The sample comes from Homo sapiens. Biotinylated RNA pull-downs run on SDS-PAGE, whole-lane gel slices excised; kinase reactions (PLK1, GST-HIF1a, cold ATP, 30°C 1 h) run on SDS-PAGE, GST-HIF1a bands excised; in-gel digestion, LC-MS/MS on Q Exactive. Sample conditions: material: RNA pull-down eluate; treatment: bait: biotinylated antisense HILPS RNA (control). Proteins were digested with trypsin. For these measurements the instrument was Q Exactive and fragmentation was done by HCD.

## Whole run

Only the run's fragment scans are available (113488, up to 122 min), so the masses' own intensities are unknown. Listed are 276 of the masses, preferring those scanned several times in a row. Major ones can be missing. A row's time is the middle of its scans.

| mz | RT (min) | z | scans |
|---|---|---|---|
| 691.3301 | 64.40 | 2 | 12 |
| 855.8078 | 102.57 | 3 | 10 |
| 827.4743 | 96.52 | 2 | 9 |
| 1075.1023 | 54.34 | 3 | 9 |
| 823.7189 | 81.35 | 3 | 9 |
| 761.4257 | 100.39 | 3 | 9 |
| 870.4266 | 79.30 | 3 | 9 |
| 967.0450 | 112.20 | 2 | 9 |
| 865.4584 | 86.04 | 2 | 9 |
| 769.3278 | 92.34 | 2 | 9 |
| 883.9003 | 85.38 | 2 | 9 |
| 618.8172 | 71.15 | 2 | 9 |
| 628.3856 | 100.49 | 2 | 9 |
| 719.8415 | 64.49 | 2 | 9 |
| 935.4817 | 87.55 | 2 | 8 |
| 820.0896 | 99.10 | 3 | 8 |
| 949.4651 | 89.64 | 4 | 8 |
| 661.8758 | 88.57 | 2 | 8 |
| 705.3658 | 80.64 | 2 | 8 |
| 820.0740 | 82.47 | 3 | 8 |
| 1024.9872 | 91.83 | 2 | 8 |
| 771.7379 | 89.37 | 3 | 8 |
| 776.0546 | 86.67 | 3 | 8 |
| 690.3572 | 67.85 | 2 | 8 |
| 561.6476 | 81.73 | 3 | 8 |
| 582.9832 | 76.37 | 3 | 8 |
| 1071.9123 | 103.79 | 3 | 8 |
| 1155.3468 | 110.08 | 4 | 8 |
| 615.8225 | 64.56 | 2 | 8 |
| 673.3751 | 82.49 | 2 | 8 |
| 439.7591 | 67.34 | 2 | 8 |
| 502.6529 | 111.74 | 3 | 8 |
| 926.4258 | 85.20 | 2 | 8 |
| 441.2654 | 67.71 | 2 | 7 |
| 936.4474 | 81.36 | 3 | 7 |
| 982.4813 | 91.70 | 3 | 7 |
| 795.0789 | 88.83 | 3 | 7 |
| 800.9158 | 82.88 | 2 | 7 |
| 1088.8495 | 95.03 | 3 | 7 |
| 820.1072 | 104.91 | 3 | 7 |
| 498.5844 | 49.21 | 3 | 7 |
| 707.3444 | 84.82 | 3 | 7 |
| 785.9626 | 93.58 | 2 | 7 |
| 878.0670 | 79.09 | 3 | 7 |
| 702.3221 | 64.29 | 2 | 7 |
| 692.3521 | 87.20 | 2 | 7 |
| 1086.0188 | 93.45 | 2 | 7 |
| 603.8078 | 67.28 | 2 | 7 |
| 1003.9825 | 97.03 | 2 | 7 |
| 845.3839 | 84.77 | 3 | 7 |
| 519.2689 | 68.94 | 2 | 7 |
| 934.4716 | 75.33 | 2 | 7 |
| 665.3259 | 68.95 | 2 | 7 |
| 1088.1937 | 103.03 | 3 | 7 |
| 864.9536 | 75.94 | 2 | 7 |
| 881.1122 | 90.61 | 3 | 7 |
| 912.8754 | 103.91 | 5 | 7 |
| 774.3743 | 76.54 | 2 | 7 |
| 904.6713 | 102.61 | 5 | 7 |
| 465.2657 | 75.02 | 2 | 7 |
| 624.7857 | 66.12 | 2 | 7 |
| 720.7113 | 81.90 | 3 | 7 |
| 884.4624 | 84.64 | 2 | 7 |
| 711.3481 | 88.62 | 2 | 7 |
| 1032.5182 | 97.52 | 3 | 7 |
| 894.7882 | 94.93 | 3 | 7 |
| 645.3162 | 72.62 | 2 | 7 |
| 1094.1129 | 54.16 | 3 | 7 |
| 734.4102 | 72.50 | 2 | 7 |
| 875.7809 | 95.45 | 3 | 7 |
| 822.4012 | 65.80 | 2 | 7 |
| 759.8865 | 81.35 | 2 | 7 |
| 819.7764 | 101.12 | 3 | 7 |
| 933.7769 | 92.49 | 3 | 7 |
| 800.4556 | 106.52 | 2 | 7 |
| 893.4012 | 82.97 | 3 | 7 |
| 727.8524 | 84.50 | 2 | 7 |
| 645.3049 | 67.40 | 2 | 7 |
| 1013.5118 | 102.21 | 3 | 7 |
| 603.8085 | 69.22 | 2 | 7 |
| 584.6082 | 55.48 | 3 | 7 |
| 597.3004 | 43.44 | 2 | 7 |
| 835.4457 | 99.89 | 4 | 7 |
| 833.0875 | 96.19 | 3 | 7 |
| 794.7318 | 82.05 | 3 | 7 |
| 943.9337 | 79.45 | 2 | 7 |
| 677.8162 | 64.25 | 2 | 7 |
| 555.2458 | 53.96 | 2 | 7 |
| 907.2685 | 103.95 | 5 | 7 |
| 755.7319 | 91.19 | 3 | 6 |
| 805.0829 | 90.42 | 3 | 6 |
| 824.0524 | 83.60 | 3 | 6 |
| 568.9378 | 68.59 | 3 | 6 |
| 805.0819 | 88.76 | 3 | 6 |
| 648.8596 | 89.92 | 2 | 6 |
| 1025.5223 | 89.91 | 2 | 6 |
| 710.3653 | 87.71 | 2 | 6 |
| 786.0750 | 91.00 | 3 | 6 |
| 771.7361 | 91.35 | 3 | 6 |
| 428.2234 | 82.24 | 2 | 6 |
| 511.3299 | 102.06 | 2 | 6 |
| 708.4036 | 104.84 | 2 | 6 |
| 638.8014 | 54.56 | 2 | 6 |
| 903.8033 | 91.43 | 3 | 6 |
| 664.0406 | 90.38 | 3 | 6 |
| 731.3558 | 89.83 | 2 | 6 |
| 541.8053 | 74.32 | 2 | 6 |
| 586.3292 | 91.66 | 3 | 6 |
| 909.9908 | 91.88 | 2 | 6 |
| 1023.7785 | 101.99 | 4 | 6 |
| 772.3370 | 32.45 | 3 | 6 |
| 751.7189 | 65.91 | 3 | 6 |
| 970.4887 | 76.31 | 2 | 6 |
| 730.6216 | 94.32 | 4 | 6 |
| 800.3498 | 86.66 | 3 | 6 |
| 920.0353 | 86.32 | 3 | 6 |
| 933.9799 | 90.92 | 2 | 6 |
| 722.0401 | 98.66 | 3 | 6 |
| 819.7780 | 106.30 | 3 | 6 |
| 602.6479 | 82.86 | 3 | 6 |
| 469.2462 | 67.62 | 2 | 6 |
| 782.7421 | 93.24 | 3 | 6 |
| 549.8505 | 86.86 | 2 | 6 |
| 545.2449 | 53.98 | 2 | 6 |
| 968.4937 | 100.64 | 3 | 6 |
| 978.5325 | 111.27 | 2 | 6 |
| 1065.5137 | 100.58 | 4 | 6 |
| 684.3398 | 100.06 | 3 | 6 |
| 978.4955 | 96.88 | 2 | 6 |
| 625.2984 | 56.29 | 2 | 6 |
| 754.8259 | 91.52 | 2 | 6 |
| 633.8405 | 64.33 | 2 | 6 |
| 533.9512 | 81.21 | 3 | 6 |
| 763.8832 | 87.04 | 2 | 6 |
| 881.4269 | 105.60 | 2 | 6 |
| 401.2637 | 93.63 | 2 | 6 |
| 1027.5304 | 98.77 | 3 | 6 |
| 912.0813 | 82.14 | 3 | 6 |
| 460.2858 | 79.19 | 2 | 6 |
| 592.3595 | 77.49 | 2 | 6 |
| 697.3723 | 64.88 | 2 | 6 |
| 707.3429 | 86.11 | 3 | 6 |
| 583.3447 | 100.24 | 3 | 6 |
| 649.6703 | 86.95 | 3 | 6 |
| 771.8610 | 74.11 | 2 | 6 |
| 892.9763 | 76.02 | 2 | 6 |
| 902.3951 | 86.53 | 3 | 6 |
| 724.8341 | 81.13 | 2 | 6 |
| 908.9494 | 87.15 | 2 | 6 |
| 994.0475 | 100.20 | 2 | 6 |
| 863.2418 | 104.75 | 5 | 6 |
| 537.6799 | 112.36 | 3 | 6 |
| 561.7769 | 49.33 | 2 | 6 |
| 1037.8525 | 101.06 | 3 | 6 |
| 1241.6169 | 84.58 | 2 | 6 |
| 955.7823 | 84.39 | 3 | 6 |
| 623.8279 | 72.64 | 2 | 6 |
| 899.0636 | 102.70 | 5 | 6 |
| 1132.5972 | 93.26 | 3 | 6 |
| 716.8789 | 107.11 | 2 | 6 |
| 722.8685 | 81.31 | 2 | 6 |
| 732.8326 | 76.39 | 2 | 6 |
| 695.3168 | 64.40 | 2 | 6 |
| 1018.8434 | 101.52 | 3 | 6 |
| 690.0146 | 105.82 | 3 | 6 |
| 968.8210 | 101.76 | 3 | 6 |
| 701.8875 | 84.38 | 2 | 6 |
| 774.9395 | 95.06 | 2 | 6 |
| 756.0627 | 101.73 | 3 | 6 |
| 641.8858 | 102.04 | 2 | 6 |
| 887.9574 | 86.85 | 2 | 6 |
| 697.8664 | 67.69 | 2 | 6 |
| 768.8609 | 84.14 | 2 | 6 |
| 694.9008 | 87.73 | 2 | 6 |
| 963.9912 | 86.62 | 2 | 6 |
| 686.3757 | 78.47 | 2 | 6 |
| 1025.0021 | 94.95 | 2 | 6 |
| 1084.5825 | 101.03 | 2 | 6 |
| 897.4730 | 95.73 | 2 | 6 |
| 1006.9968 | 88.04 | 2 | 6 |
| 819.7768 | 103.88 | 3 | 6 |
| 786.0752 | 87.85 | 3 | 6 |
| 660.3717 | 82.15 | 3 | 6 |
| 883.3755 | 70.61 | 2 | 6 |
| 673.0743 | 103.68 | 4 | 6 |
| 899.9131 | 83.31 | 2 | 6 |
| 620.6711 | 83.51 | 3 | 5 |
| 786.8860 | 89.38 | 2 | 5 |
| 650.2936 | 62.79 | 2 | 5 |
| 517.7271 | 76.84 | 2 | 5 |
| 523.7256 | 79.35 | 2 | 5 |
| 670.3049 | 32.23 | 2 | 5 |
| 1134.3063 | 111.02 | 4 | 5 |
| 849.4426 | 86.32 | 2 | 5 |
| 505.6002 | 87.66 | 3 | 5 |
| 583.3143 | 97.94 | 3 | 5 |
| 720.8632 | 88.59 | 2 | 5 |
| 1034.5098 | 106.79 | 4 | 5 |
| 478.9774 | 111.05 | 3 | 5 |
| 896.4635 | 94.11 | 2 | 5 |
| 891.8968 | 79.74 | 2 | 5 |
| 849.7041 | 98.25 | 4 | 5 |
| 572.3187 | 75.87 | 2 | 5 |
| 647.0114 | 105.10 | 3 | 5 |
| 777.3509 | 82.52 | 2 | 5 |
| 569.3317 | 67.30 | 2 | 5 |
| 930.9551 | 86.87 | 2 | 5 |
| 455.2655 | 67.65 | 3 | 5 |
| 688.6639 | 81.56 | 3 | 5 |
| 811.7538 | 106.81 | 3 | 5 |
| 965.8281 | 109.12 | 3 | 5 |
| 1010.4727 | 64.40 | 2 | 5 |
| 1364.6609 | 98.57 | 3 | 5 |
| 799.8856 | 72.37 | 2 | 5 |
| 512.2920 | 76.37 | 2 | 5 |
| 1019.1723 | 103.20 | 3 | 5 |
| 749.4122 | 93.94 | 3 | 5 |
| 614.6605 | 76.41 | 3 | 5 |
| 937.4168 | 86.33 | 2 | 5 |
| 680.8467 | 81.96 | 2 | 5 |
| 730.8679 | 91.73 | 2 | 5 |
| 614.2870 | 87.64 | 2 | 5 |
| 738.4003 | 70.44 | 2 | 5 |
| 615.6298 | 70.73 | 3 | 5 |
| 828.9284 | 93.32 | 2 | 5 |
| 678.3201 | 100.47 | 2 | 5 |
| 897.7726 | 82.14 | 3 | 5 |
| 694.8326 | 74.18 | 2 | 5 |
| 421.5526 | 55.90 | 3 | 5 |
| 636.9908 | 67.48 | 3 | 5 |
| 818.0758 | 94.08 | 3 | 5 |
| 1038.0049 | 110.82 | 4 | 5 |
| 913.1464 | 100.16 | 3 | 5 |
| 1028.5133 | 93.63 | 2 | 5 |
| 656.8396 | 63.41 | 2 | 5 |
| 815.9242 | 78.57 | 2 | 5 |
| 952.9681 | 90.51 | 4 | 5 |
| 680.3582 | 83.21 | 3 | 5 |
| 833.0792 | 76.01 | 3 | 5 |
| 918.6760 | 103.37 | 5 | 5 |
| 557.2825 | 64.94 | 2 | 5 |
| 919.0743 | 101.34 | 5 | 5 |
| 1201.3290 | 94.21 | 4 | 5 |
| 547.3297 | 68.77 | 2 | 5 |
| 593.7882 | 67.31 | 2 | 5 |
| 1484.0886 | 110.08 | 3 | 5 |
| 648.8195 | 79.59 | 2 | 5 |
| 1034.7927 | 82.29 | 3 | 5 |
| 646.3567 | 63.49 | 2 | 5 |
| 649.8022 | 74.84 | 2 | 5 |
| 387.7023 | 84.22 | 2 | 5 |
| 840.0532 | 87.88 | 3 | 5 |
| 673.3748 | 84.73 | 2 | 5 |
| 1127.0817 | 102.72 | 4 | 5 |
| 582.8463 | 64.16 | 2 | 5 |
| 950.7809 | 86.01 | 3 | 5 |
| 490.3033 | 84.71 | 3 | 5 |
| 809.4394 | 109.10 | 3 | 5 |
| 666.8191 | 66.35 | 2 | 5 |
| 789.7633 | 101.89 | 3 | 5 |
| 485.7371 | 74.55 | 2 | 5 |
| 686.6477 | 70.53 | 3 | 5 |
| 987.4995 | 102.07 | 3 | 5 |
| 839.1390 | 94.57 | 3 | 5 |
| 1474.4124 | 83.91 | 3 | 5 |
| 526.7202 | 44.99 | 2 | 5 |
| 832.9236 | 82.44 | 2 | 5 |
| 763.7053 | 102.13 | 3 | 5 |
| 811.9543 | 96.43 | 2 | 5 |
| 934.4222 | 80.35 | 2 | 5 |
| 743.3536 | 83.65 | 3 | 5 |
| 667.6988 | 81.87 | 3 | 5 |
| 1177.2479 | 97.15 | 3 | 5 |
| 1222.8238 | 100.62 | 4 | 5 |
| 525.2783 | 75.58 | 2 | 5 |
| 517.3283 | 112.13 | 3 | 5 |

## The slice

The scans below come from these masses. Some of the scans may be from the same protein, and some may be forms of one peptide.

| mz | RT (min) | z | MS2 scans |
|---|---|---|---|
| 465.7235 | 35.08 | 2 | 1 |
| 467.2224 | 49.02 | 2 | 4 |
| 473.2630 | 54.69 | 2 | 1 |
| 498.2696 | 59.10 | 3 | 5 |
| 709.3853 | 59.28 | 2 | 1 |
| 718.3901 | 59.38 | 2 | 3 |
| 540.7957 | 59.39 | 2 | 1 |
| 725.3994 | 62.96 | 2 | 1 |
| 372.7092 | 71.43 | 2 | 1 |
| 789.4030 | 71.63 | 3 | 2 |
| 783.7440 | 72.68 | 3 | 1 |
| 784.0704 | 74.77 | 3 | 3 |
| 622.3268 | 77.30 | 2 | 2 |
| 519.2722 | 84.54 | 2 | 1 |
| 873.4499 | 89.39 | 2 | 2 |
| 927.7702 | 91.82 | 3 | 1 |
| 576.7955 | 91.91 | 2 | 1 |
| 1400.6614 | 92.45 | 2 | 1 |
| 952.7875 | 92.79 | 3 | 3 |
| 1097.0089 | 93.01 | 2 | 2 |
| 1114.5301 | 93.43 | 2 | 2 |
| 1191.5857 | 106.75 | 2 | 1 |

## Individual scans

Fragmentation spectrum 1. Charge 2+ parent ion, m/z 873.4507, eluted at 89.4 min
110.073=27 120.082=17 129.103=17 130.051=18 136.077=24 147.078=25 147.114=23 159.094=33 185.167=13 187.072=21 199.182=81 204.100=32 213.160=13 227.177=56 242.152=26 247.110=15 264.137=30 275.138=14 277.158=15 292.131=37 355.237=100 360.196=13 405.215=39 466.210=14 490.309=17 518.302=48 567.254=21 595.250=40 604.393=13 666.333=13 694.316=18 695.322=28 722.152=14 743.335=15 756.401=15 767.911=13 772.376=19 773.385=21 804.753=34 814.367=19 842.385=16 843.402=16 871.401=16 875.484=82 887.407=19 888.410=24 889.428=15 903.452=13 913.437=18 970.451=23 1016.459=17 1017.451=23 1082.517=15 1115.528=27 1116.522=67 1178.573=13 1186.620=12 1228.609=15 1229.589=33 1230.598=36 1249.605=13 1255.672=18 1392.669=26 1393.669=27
Call: LIQYIVEDGGHVFAGQ [secure, 99%]
From: Acetyl-CoA carboxylase 1 (ACACA, Q13085)
Peak labels:
mz,ion
355.237,b3
199.182,a2
227.177,b2
518.302,b4
405.215,int(IQY)
204.100,y2
110.073,H immonium
1115.528,y11
147.078,y1
136.077,Y immonium
187.072,y2-NH3
772.376,y8
887.407,y9
130.051,y1-NH3
120.082,F immonium
490.309,a4
1016.459,y10
1228.609,y12
275.138,y3

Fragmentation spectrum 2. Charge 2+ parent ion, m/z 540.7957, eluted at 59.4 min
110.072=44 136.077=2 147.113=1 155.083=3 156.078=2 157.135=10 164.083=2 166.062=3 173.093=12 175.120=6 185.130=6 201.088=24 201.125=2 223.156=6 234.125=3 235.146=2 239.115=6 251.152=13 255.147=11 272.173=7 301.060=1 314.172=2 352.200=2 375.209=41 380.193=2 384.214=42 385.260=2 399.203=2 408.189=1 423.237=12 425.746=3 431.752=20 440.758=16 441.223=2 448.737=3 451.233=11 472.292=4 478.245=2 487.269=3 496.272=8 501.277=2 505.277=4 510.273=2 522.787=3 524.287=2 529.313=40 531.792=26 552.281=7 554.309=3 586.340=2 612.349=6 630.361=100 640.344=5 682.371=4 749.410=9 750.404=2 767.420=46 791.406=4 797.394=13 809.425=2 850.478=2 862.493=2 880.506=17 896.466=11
Call: AELHTGSLPR [secure, 99%]
From: Acetyl-CoA carboxylase 1 (ACACA, Q13085)
Peak labels:
mz,ion
630.361,y6
767.420,y7
110.072,H immonium
384.214,y7²⁺
375.209,y7-H2O²⁺
529.313,y5
531.792,parent-H2O²⁺
201.088,b2
431.752,y8-H2O²⁺
880.506,y8
440.758,y8²⁺
251.152,int(LH)
423.237,a4
173.093,a2
255.147,y2-NH3
451.233,b4
749.410,y7-H2O
496.272,y9-H2O²⁺
272.173,y2
552.281,b5
612.349,y6-H2O
239.115,int(HT)
175.120,y1
223.156,int(LH-CO)
505.277,y9²⁺
472.292,y4
791.406,b8-H2O
385.260,y3
352.200,int(LHT)
862.493,y8-H2O
809.425,b8
314.172,b3
380.193,int(ELH)
524.287,a5
201.125,int(SL)

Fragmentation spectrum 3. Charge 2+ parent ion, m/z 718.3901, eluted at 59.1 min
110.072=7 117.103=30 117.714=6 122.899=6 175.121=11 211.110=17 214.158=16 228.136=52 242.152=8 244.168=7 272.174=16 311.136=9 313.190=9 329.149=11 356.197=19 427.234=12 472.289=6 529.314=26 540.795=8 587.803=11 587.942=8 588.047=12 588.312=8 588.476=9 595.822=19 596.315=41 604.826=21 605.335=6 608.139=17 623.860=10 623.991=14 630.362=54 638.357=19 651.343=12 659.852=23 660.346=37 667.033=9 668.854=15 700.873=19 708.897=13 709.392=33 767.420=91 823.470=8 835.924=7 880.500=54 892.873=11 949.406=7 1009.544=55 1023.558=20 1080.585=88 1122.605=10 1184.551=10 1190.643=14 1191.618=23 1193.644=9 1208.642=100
Against scan 2, this peptide measures about 355.19 Da heavier. Shared peaks include that scan's y1, y2, y4, y5, y6, y7 and y8.
Call: VQQAELHTGSLPR [secure, 99%]
From: Acetyl-CoA carboxylase 1 (ACACA, Q13085)
Peak labels:
mz,ion
1208.642,y11
767.420,y7
1080.585,y10
1009.544,y9
880.500,y8
630.362,y6
228.136,b2
596.315,y11-NH3²⁺
660.346,y12-NH3²⁺
709.392,parent-H2O²⁺
529.314,y5
659.852,y12-H2O²⁺
1191.618,y11-NH3
604.826,y11²⁺
595.822,y11-H2O²⁺
356.197,b3
211.110,b2-NH3
272.174,y2
668.854,y12²⁺
1190.643,y11-H2O
651.343,b6-H2O
427.234,b4
329.149,int(QAE)
175.121,y1
311.136,int(QAE-H2O)
540.795,y10²⁺
110.072,H immonium
472.289,y4

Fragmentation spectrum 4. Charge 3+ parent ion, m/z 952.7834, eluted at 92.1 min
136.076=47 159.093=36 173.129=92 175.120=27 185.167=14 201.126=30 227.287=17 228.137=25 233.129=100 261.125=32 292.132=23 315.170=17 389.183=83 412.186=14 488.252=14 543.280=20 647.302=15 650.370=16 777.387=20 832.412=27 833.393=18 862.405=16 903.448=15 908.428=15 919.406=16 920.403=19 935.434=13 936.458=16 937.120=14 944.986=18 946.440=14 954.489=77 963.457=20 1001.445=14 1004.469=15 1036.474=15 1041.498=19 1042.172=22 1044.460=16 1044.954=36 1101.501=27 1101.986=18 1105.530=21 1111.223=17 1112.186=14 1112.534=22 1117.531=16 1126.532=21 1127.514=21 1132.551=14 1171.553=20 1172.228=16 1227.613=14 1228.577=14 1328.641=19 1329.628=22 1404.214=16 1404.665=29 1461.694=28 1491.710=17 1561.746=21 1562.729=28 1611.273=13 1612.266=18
Call: LSDGGLLLSYDGSSYTTYMK[+57.0215]EEVDR [outside chance, 35%]
From: Acetyl-CoA carboxylase 1 (ACACA, Q13085), if the peptide is right
Peak labels:
mz,ion
173.129,a2
136.076,Y immonium
1044.954,y17²⁺+i
201.126,b2
175.120,y1
832.412,y6
228.137,int(GGL)
1105.530,b20²⁺
1126.532,y8
543.280,b6
963.457,y7
1328.641,y10
833.393,y13²⁺
1491.710,y11
1044.460,y17²⁺
919.406,y15²⁺
647.302,y5
946.440,y7-NH3
412.186,b5-H2O

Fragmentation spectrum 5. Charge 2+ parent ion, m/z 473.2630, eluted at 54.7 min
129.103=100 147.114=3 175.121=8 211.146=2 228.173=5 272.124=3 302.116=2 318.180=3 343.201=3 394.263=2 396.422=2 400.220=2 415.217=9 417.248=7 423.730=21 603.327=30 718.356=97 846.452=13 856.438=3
Call: VKDWVE[+14.0157]R [probable, 90%]
From: Acetyl-CoA carboxylase 1 (ACACA, Q13085)
Peak labels:
mz,ion
718.356,y5
603.327,y4
423.730,y6²⁺
846.452,y6
415.217,y6-NH3²⁺
175.121,y1
417.248,y3
228.173,b2
343.201,b3
318.180,y2
400.220,y3-NH3
302.116,int(DW)
211.146,b2-NH3

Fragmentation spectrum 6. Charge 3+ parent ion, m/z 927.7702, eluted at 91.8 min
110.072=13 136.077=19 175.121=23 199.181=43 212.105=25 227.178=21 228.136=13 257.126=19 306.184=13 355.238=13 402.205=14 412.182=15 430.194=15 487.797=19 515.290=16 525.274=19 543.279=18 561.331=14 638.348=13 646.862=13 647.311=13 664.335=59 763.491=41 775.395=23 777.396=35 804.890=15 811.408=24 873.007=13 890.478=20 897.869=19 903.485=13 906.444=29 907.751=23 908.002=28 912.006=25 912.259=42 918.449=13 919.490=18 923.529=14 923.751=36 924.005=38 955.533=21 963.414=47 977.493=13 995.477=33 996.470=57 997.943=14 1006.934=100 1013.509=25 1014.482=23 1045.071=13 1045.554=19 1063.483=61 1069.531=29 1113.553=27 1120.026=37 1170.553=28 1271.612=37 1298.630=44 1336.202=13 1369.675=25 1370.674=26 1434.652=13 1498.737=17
Call: LSDGGLLLSYD[-18.0106]GSSYTTYMKEEVDR [uncertain, 55%]; alternatively LSDGGLLLSYDGS[-18.0106]SYTTYMKEEVDR [outside chance, 15%]; alternatively LSDGGLLLSYDGSS[-18.0106]YTTYMKEEVDR [outside chance, 15%]
The site of the modification is ambiguous.
From: Acetyl-CoA carboxylase 1 (ACACA, Q13085)
Peak labels (first sequence):
mz,ion
1006.934,y17²⁺
1063.483,y18²⁺
963.414,y16²⁺
1271.612,y10
1120.026,y19²⁺
906.444,y7
1170.553,y9
175.121,y1
775.395,y6
525.274,b6-H2O
136.077,Y immonium
543.279,b6
412.182,b5-H2O
430.194,b5
997.943,y17-H2O²⁺
647.311,y5
228.136,int(GGL)
1434.652,y11
638.348,b7-H2O

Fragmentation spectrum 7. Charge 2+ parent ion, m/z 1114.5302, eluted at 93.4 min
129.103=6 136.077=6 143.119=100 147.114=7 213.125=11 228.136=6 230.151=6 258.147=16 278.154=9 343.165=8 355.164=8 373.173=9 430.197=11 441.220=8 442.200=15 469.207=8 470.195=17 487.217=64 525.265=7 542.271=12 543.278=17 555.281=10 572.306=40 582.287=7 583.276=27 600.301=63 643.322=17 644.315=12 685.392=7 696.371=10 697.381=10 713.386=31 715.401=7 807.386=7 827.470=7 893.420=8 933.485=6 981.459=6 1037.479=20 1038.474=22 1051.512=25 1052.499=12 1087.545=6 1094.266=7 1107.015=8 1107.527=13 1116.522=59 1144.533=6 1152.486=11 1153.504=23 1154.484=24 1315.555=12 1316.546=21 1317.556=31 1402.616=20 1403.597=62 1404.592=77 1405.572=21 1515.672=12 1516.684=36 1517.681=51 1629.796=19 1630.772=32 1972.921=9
Call: [+57.0215]-LSDGGLLLSYDGSSYTTYMK [uncertain, 55%]; alternatively LSD[+57.0215]GGLLLSYDGSSYTTYMK [outside chance, 5%]
The site of the modification is ambiguous.
From: Acetyl-CoA carboxylase 1 (ACACA, Q13085), if the peptide is right
Peak labels (first sequence):
mz,ion
143.119,a1
487.217,b5
600.301,b6
572.306,a6
713.386,b7
1038.474,y9+i
1037.479,y9
643.322,y5
258.147,b2
1315.555,y11
542.271,y4
1515.672,y13
1152.486,y10
430.197,b4
278.154,y2
373.173,b3
441.220,y3
893.420,y7
469.207,b5-H2O
355.164,b3-H2O
343.165,int(DGGL)
685.392,a7
147.114,y1
582.287,b6-H2O
136.077,Y immonium
230.151,a2
129.103,y1-H2O
228.136,int(GGL)

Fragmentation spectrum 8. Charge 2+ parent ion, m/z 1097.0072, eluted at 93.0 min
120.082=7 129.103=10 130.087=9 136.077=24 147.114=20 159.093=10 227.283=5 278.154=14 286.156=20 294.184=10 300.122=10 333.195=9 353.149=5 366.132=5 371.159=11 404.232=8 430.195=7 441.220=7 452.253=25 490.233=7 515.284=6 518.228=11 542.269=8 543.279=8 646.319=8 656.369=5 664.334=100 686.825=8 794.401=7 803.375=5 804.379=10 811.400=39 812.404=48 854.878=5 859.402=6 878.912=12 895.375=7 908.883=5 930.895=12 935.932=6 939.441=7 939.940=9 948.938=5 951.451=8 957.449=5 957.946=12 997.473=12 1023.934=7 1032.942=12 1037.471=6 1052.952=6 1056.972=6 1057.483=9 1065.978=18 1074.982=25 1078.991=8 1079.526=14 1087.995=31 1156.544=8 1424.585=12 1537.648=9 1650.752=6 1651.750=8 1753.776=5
Call: LSDGGLLLSYDGSSYTTYMK and a sodium ion in place of a proton (+21.982 Da), position not fixed by the fragments [probable, 90%]
From: Acetyl-CoA carboxylase 1 (ACACA, Q13085)
Peak labels:
mz,ion
1087.995,parent-H2O²⁺
136.077,Y immonium
147.114,y1
278.154,y2
1424.585,y12
129.103,y1-H2O
939.940,y17²⁺+i
1537.648,y13
130.087,y1-NH3
543.279,b6
1651.750,b16
1156.544,b11
542.269,y4
939.441,y17²⁺
441.220,y3
430.195,b5
1650.752,y14
1037.471,y9
515.284,a6
656.369,b7

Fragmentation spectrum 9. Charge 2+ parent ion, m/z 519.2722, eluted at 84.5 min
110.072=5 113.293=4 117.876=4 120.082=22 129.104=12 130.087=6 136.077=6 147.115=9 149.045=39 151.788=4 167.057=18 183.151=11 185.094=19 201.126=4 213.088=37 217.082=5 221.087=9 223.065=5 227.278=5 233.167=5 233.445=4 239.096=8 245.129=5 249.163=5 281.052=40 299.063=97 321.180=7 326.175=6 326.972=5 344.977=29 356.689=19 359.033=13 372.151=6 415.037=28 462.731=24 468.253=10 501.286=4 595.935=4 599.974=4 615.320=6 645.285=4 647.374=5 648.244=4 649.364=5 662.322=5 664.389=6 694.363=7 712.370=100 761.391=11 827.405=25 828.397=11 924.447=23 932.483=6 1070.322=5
Call: LPDPFFSSK [secure, 99%]
From: Acetyl-CoA carboxylase 1 (ACACA, Q13085)
Peak labels:
mz,ion
712.370,y6
827.405,y7
462.731,y8²⁺
924.447,y8
120.082,F immonium
356.689,y6²⁺
129.104,y1-H2O
183.151,a2
468.253,y4
147.115,y1
694.363,y6-H2O
321.180,y3
615.320,y5
326.175,b3
130.087,y1-NH3

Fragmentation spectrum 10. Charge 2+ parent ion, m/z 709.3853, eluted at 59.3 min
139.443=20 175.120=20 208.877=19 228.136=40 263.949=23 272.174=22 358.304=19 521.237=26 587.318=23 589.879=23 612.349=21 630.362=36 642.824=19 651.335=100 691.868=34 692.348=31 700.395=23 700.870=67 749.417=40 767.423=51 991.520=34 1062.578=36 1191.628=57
Against scan 3, the neutral mass is about 18.01 Da lighter. Recurring here: that scan's b2, y1, y2, y6 and y7. Shifted by that mass: scan 3's y10 to 1062.578.
Call: VQQAE[-18.0106]LHTGSLPR [favoured, 75%]; alternatively VQQAELHT[-18.0106]GSLPR [outside chance, 5%]
The site of the modification is ambiguous.
From: Acetyl-CoA carboxylase 1 (ACACA, Q13085), if the peptide is right
Peak labels (first sequence):
mz,ion
651.335,y12-NH3²⁺
700.870,parent-NH3²⁺
767.423,y7
749.417,y7-H2O
228.136,b2
630.362,y6
1062.578,y10
521.237,b5-NH3
272.174,y2
612.349,y6-H2O
175.120,y1

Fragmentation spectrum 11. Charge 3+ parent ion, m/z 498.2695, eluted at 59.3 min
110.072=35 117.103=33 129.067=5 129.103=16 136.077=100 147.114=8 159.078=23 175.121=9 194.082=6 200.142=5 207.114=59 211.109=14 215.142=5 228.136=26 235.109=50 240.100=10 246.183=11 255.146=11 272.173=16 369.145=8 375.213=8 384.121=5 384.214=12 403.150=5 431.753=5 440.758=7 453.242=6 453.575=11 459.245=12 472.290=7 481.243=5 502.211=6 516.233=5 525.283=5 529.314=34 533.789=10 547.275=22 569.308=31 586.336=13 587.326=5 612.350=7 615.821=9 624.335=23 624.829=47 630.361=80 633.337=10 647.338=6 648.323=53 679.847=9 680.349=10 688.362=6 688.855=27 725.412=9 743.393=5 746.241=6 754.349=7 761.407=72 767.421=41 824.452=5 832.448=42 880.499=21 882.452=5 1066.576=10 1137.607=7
Relative to scan 3, this peptide measures about 57.02 Da heavier. Shared peaks include scan 3's b2, y1, y2, y4, y5, y6, y7 and y8. Shifted by that mass, divided by the ion's charge: that scan's y9 to 1066.576, y10 to 1137.607, y10²⁺ to 569.308, y11²⁺ to 633.337.
Call: VQQAE[+57.0215]LHTGSLPR [probable, 90%]
From: Acetyl-CoA carboxylase 1 (ACACA, Q13085)
Peak labels:
mz,ion
630.361,y6
624.829,y11-NH3²⁺
767.421,y7
110.072,H immonium
529.314,y5
569.308,y10²⁺
688.855,y12-NH3²⁺
228.136,b2
624.335,y11-H2O²⁺
159.078,int(TG)
880.499,y8
272.173,y2
211.109,b2-NH3
384.214,y7²⁺
255.146,y2-NH3
533.789,y9²⁺
1066.576,y9
633.337,y11²⁺
175.121,y1
375.213,y7-H2O²⁺
472.290,y4
440.758,y8²⁺
1137.607,y10
612.350,y6-H2O
688.362,y12-H2O²⁺
200.142,a2
431.753,y8-H2O²⁺

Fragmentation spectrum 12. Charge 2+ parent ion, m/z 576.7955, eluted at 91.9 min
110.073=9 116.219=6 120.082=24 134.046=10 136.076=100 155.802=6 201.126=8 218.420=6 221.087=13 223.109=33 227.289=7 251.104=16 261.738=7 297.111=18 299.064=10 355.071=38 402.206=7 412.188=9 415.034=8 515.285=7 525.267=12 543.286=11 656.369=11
Call: LSDGGLLLSYD [secure, 99%]
From: Acetyl-CoA carboxylase 1 (ACACA, Q13085)
Peak labels:
mz,ion
136.076,Y immonium
223.109,int(SY-CO)
297.111,y2
251.104,int(SY)
525.267,b6-H2O
656.369,b7
543.286,b6
134.046,y1
412.188,b5-H2O
201.126,b2
515.285,a6

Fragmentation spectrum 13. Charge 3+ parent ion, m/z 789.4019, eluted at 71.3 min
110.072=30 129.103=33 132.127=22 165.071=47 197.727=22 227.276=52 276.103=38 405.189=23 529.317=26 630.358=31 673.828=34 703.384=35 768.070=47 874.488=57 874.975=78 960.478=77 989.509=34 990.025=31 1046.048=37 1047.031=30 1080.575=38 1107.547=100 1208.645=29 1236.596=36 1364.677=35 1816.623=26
Relative to scan 3, this peptide measures about 930.42 Da heavier. The peaks in common include that scan's y5, y6, y10 and y11.
Call: M[+15.9949]QLDNPSKVQ[+0.9840]QAELHTGSLPR [uncertain, 50%]; alternatively M[+15.9949]QLDN[+0.9840]PSKVQQAELHTGSLPR [outside chance, 30%]
The site of the modification is ambiguous.
From: Acetyl-CoA carboxylase 1 (ACACA, Q13085), if the peptide is right
Peak labels (first sequence):
mz,ion
874.975,y16²⁺
768.070,parent-CH4SO³⁺
1080.575,y10
276.103,b2
1046.048,y19²⁺
989.509,y18²⁺
630.358,y6
110.072,H immonium
1208.645,y11
529.317,y5

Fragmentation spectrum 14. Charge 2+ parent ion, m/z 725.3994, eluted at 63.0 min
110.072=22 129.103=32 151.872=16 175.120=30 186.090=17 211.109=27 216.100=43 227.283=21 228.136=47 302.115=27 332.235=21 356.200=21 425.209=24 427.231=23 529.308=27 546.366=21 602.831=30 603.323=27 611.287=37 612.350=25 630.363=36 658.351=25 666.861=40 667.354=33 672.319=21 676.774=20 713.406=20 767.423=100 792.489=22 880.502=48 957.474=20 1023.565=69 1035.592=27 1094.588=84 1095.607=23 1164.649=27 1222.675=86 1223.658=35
Against scan 3, this peptide measures about 14.02 Da heavier. Recurring here: scan 3's b2, b3, b4, y1, y5, y6, y7 and y8. Moved by the same mass: that scan's y9 to 1023.565, y10 to 1094.588, y11 to 1222.675.
Call: VQQAE[+14.0157]LHTGSLPR [probable, 90%]
From: Acetyl-CoA carboxylase 1 (ACACA, Q13085)
Peak labels:
mz,ion
767.423,y7
1222.675,y11
1094.588,y10
1023.565,y9
880.502,y8
228.136,b2
666.861,y12-H2O²⁺
630.363,y6
667.354,y12-NH3²⁺
175.120,y1
602.831,y11-H2O²⁺
603.323,y11-NH3²⁺
211.109,b2-NH3
529.308,y5
612.350,y6-H2O
427.231,b4
110.072,H immonium
356.200,b3

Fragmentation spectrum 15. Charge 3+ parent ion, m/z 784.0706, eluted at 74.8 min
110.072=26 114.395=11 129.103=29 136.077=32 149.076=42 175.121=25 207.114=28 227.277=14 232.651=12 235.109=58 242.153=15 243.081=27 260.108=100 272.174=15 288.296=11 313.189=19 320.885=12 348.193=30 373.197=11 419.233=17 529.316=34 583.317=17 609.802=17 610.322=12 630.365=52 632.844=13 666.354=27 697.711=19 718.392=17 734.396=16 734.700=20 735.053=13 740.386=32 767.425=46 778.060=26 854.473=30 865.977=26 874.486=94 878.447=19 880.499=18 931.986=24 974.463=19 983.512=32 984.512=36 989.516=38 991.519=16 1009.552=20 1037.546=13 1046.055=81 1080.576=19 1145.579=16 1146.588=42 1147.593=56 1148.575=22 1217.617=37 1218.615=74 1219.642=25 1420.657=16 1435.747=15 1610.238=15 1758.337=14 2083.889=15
Relative to scan 11, this peptide measures about 857.40 Da heavier. Recurring here: that scan's y1, y2, y5, y6, y7 and y8.
Call: MQLDN[+0.9840]PSKVQQAELHTGSLPR [secure, 98%]
From: Acetyl-CoA carboxylase 1 (ACACA, Q13085)
Peak labels:
mz,ion
260.108,b2
874.486,y16²⁺
1046.055,y19²⁺
630.365,y6
767.425,y7
989.516,y18²⁺
529.316,y5
243.081,b2-NH3
865.977,y16-NH3²⁺
110.072,H immonium
778.060,parent-H2O³⁺
175.121,y1
931.986,y17²⁺
1009.552,y9
1080.576,y10
974.463,b18-H2O²⁺
697.711,y19³⁺
313.189,int(PSK)
880.499,y8
718.392,y13²⁺
242.153,int(QL)
272.174,y2
1037.546,y19-NH3²⁺
373.197,b3

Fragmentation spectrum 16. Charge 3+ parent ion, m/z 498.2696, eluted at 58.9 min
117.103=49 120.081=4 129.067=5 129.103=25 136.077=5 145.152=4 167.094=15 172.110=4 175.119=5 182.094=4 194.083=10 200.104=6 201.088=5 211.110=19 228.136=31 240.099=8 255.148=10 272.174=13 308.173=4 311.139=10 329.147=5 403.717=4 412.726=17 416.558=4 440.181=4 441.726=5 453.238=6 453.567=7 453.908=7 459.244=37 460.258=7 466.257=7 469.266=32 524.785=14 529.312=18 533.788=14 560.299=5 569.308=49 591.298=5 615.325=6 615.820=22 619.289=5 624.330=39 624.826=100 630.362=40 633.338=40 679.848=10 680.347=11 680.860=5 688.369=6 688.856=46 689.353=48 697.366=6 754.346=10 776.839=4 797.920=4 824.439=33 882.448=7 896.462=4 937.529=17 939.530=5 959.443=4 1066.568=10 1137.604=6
The same precursor as scan 11 and at about the same time. A modification may sit on another residue here, which would move the fragments between the two sites. The peaks in common include scan 11's y2, y5, y6, y9, y9²⁺, y10, y10²⁺ and y11²⁺.
Call: VQQAELH[+57.0215]TGSLPR [probable, 90%]
From: Acetyl-CoA carboxylase 1 (ACACA, Q13085)
Peak labels:
mz,ion
624.826,y11-NH3²⁺
569.308,y10²⁺
689.353,y12-NH3²⁺+i
688.856,y12-NH3²⁺
630.362,y6
633.338,y11²⁺
624.330,y11-H2O²⁺
824.439,y7
469.266,y8²⁺
228.136,b2
211.110,b2-NH3
529.312,y5
412.726,y7²⁺
937.529,y8
533.788,y9²⁺
524.785,y9-H2O²⁺
272.174,y2
255.148,y2-NH3
311.139,int(QAE-H2O)
1066.568,y9
460.258,y8-H2O²⁺
1137.604,y10
688.369,y12-H2O²⁺
697.366,y12²⁺
200.104,int(QA)
175.119,y1
560.299,y10-H2O²⁺
201.088,int(AE)
329.147,int(QAE)
308.173,int(LH[+57.0215])
172.110,int(QA-CO)
403.717,y7-H2O²⁺

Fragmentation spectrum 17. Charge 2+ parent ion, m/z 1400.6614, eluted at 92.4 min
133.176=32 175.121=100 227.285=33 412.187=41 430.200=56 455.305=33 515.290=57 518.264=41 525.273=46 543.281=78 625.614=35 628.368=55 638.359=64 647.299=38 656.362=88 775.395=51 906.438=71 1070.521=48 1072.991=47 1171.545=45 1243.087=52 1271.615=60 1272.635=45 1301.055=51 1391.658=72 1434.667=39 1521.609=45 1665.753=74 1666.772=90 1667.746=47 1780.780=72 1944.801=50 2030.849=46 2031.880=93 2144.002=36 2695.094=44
Call: LSDGGLLLSYDGSSYTTYMKEEVDR picked at isotope +1 [secure, 98%]
From: Acetyl-CoA carboxylase 1 (ACACA, Q13085)
Peak labels:
mz,ion
175.121,y1
656.362,b7
543.281,b6
1665.753,y14
1780.780,y15
1391.658,parent-NH3²⁺
906.438,y7
638.359,b7-H2O
1271.615,y10
515.290,a6
430.200,b5
628.368,a7
775.395,y6
2030.849,y17
525.273,b6-H2O
518.264,y4
412.187,b5-H2O
1434.667,y11
647.299,y5
2144.002,y18

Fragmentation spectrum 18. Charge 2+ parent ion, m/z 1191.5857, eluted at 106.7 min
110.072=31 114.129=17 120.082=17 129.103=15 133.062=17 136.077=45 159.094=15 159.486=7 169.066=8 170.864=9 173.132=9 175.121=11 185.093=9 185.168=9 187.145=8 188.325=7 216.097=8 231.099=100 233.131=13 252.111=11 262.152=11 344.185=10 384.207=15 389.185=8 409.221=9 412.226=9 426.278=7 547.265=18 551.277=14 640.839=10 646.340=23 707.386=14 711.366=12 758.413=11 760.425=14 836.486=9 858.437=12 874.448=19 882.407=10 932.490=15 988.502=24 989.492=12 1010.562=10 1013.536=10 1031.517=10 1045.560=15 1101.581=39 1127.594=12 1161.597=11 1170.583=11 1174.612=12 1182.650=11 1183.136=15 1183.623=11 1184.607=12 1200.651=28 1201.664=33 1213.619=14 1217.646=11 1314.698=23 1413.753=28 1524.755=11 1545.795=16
Call: VFHYVLDNLVNVMNGYC[+57.0215]LPD [probable, 90%]
From: Acetyl-CoA carboxylase 1 (ACACA, Q13085)
Peak labels:
mz,ion
231.099,y2
136.077,Y immonium
1101.581,b9
1201.664,b10+i
110.072,H immonium
1200.651,b10
1413.753,b12
988.502,b8
646.340,b5
1314.698,b11
874.448,b7
547.265,b4
120.082,F immonium
384.207,b3
707.386,b12²⁺
858.437,b15²⁺
1182.650,b10-H2O
1183.623,b10-NH3
344.185,y3

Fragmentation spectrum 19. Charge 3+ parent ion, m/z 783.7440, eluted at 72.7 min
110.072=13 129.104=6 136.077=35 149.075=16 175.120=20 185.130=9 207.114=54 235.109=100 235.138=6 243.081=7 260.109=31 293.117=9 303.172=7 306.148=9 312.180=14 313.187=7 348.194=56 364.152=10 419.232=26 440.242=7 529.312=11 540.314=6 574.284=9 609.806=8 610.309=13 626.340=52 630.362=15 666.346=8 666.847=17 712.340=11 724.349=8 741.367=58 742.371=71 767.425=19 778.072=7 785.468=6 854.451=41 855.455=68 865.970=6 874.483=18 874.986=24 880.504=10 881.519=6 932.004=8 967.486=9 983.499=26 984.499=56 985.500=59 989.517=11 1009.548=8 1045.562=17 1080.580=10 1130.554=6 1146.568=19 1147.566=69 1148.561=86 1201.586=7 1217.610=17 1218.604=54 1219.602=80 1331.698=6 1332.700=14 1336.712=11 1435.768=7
Compared with scan 15, this peptide measures about 0.98 Da lighter. The peaks in common include that scan's y1, y5, y6, y7, y8, y9, y10 and y16²⁺. Moved by the same mass, divided by the ion's charge: scan 15's y19²⁺ to 1045.562.
Call: MQLDNPSKVQQAELHTGSLPR [probable, 90%]
From: Acetyl-CoA carboxylase 1 (ACACA, Q13085)
Peak labels:
mz,ion
260.109,b2
874.986,y16²⁺+i
175.120,y1
767.425,y7
874.483,y16²⁺
1045.562,y19²⁺
630.362,y6
110.072,H immonium
529.312,y5
1336.712,y12
1080.580,y10
880.504,y8
1009.548,y9
243.081,b2-NH3
778.072,parent-NH3³⁺
1435.768,y13
865.970,y16-NH3²⁺

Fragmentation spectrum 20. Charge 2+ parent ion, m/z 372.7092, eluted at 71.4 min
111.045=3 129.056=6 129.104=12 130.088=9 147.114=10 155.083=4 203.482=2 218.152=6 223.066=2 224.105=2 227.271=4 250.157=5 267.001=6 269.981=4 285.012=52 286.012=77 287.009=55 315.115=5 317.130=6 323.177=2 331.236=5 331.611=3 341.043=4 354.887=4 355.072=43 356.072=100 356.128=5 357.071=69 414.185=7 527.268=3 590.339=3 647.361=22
Call: PGC[+57.0215]VLAK [probable, 90%]
From: Acetyl-CoA carboxylase 1 (ACACA, Q13085)
Peak labels:
mz,ion
647.361,y6
129.104,y1-H2O
147.114,y1
130.088,y1-NH3
414.185,b4
218.152,y2
331.236,y3
315.115,b3
155.083,b2
590.339,y5
527.268,b5

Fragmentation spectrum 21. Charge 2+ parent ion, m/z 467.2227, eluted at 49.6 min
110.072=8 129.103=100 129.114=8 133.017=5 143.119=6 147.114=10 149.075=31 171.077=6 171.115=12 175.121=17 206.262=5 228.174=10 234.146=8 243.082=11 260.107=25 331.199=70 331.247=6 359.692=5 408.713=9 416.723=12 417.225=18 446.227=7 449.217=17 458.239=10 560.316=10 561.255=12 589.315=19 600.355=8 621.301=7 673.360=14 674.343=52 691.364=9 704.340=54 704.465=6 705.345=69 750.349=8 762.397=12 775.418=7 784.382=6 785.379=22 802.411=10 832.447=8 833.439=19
Call: MQLDN[+0.9840]PSK [secure, 99%]
From: Acetyl-CoA carboxylase 1 (ACACA, Q13085)
Peak labels:
mz,ion
129.103,y1-H2O
331.199,y3
674.343,y6
260.107,b2
785.379,y7-NH3
561.255,y5
243.082,b2-NH3
147.114,y1
234.146,y2
446.227,y4
784.382,y7-H2O

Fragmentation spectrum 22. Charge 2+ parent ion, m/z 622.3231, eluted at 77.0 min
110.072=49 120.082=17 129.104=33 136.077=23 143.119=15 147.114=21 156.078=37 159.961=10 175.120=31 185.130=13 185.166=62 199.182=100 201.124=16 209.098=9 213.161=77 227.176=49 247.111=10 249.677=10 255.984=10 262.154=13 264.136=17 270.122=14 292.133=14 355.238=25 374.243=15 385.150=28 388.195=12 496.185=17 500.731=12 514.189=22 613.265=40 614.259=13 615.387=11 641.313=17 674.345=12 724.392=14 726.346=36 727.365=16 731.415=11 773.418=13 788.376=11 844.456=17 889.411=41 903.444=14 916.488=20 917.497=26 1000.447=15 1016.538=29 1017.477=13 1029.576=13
Compared with scan 1, this peptide measures about 502.26 Da lighter. Shared peaks include scan 1's b2 and b3. Shifted by that mass: that scan's y8 to 270.122 (y3 here), y9 to 385.150 (y4 here), y11 to 613.265 (y6 here), y12 to 726.346 (y7 here).
Call: LIQYIVEDGGH [secure, 99%]
From: Acetyl-CoA carboxylase 1 (ACACA, Q13085)
Peak labels:
mz,ion
199.182,a2
213.161,int(IV)
185.166,int(IV-CO)
110.072,H immonium
227.176,b2
889.411,y8
613.265,y6
156.078,y1
726.346,y7
385.150,y4
355.238,b3
136.077,Y immonium
514.189,y5
264.136,int(QY-CO)
496.185,y5-H2O
1000.447,y9-NH3
270.122,y3
292.133,int(QY)
1017.477,y9
500.731,y9-NH3²⁺

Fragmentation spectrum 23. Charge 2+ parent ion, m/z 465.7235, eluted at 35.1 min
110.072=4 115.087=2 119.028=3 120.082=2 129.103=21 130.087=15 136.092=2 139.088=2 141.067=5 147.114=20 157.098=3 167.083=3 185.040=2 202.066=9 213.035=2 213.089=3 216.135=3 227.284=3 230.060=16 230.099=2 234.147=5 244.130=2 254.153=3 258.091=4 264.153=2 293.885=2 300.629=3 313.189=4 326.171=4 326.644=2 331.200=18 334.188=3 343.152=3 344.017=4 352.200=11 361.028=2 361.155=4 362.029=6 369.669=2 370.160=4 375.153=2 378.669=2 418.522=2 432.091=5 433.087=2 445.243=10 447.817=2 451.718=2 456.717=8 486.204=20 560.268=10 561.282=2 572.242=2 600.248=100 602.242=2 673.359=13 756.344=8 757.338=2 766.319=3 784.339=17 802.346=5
Call: none found

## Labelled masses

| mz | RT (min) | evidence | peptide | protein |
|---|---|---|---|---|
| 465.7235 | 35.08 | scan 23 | unknown | - |
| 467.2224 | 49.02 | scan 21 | MQLDN[+0.9840]PSK | ACACA |
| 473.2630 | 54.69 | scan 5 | VKDWVE[+14.0157]R | ACACA |
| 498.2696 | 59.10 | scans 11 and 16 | VQQAELH[+57.0215]TGSLPR | ACACA |
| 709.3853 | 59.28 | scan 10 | VQQAE[-18.0106]LHTGSLPR (uncertain) | ACACA, if the peptide is right |
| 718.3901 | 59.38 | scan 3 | VQQAELHTGSLPR | ACACA |
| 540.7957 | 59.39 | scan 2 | AELHTGSLPR | ACACA |
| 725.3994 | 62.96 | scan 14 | VQQAE[+14.0157]LHTGSLPR | ACACA |
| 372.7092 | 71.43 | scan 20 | PGC[+57.0215]VLAK | ACACA |
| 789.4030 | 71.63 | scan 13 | M[+15.9949]QLDNPSKVQ[+0.9840]QAELHTGSLPR (uncertain) | ACACA, if the peptide is right |
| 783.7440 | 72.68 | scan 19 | MQLDNPSKVQQAELHTGSLPR | ACACA |
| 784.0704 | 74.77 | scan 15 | MQLDN[+0.9840]PSKVQQAELHTGSLPR | ACACA |
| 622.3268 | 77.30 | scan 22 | LIQYIVEDGGH | ACACA |
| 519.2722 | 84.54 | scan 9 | LPDPFFSSK | ACACA |
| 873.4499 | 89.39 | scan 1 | LIQYIVEDGGHVFAGQ | ACACA |
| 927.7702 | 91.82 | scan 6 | LSDGGLLLSYD[-18.0106]GSSYTTYMKEEVDR (site uncertain) | ACACA |
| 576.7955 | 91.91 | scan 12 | LSDGGLLLSYD | ACACA |
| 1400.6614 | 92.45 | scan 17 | LSDGGLLLSYDGSSYTTYMKEEVDR picked at isotope +1 | ACACA |
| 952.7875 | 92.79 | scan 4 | LSDGGLLLSYDGSSYTTYMK[+57.0215]EEVDR (only a guess) | ACACA, if the peptide is right |
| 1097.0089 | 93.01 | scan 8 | LSDGGLLLSYDGSSYTTYMK plus a sodium ion in place of a proton (+21.982 Da), site not determined | ACACA |
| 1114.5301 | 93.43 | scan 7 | [+57.0215]-LSDGGLLLSYDGSSYTTYMK (uncertain) | ACACA, if the peptide is right |
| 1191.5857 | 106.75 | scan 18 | VFHYVLDNLVNVMNGYC[+57.0215]LPD | ACACA |

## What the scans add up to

- Scans 1, 2, 3, 5, 6, 8, 9, 11, 12, 14, 15, 16, 17, 18, 19, 20, 21 and 22: 13 peptides of Acetyl-CoA carboxylase 1 (ACACA, Q13085). These scans cover residues 709-733, 762-777, 811-838 and 852-884 of its 2346 residues. Scans 4, 7, 10 and 13 may belong here too.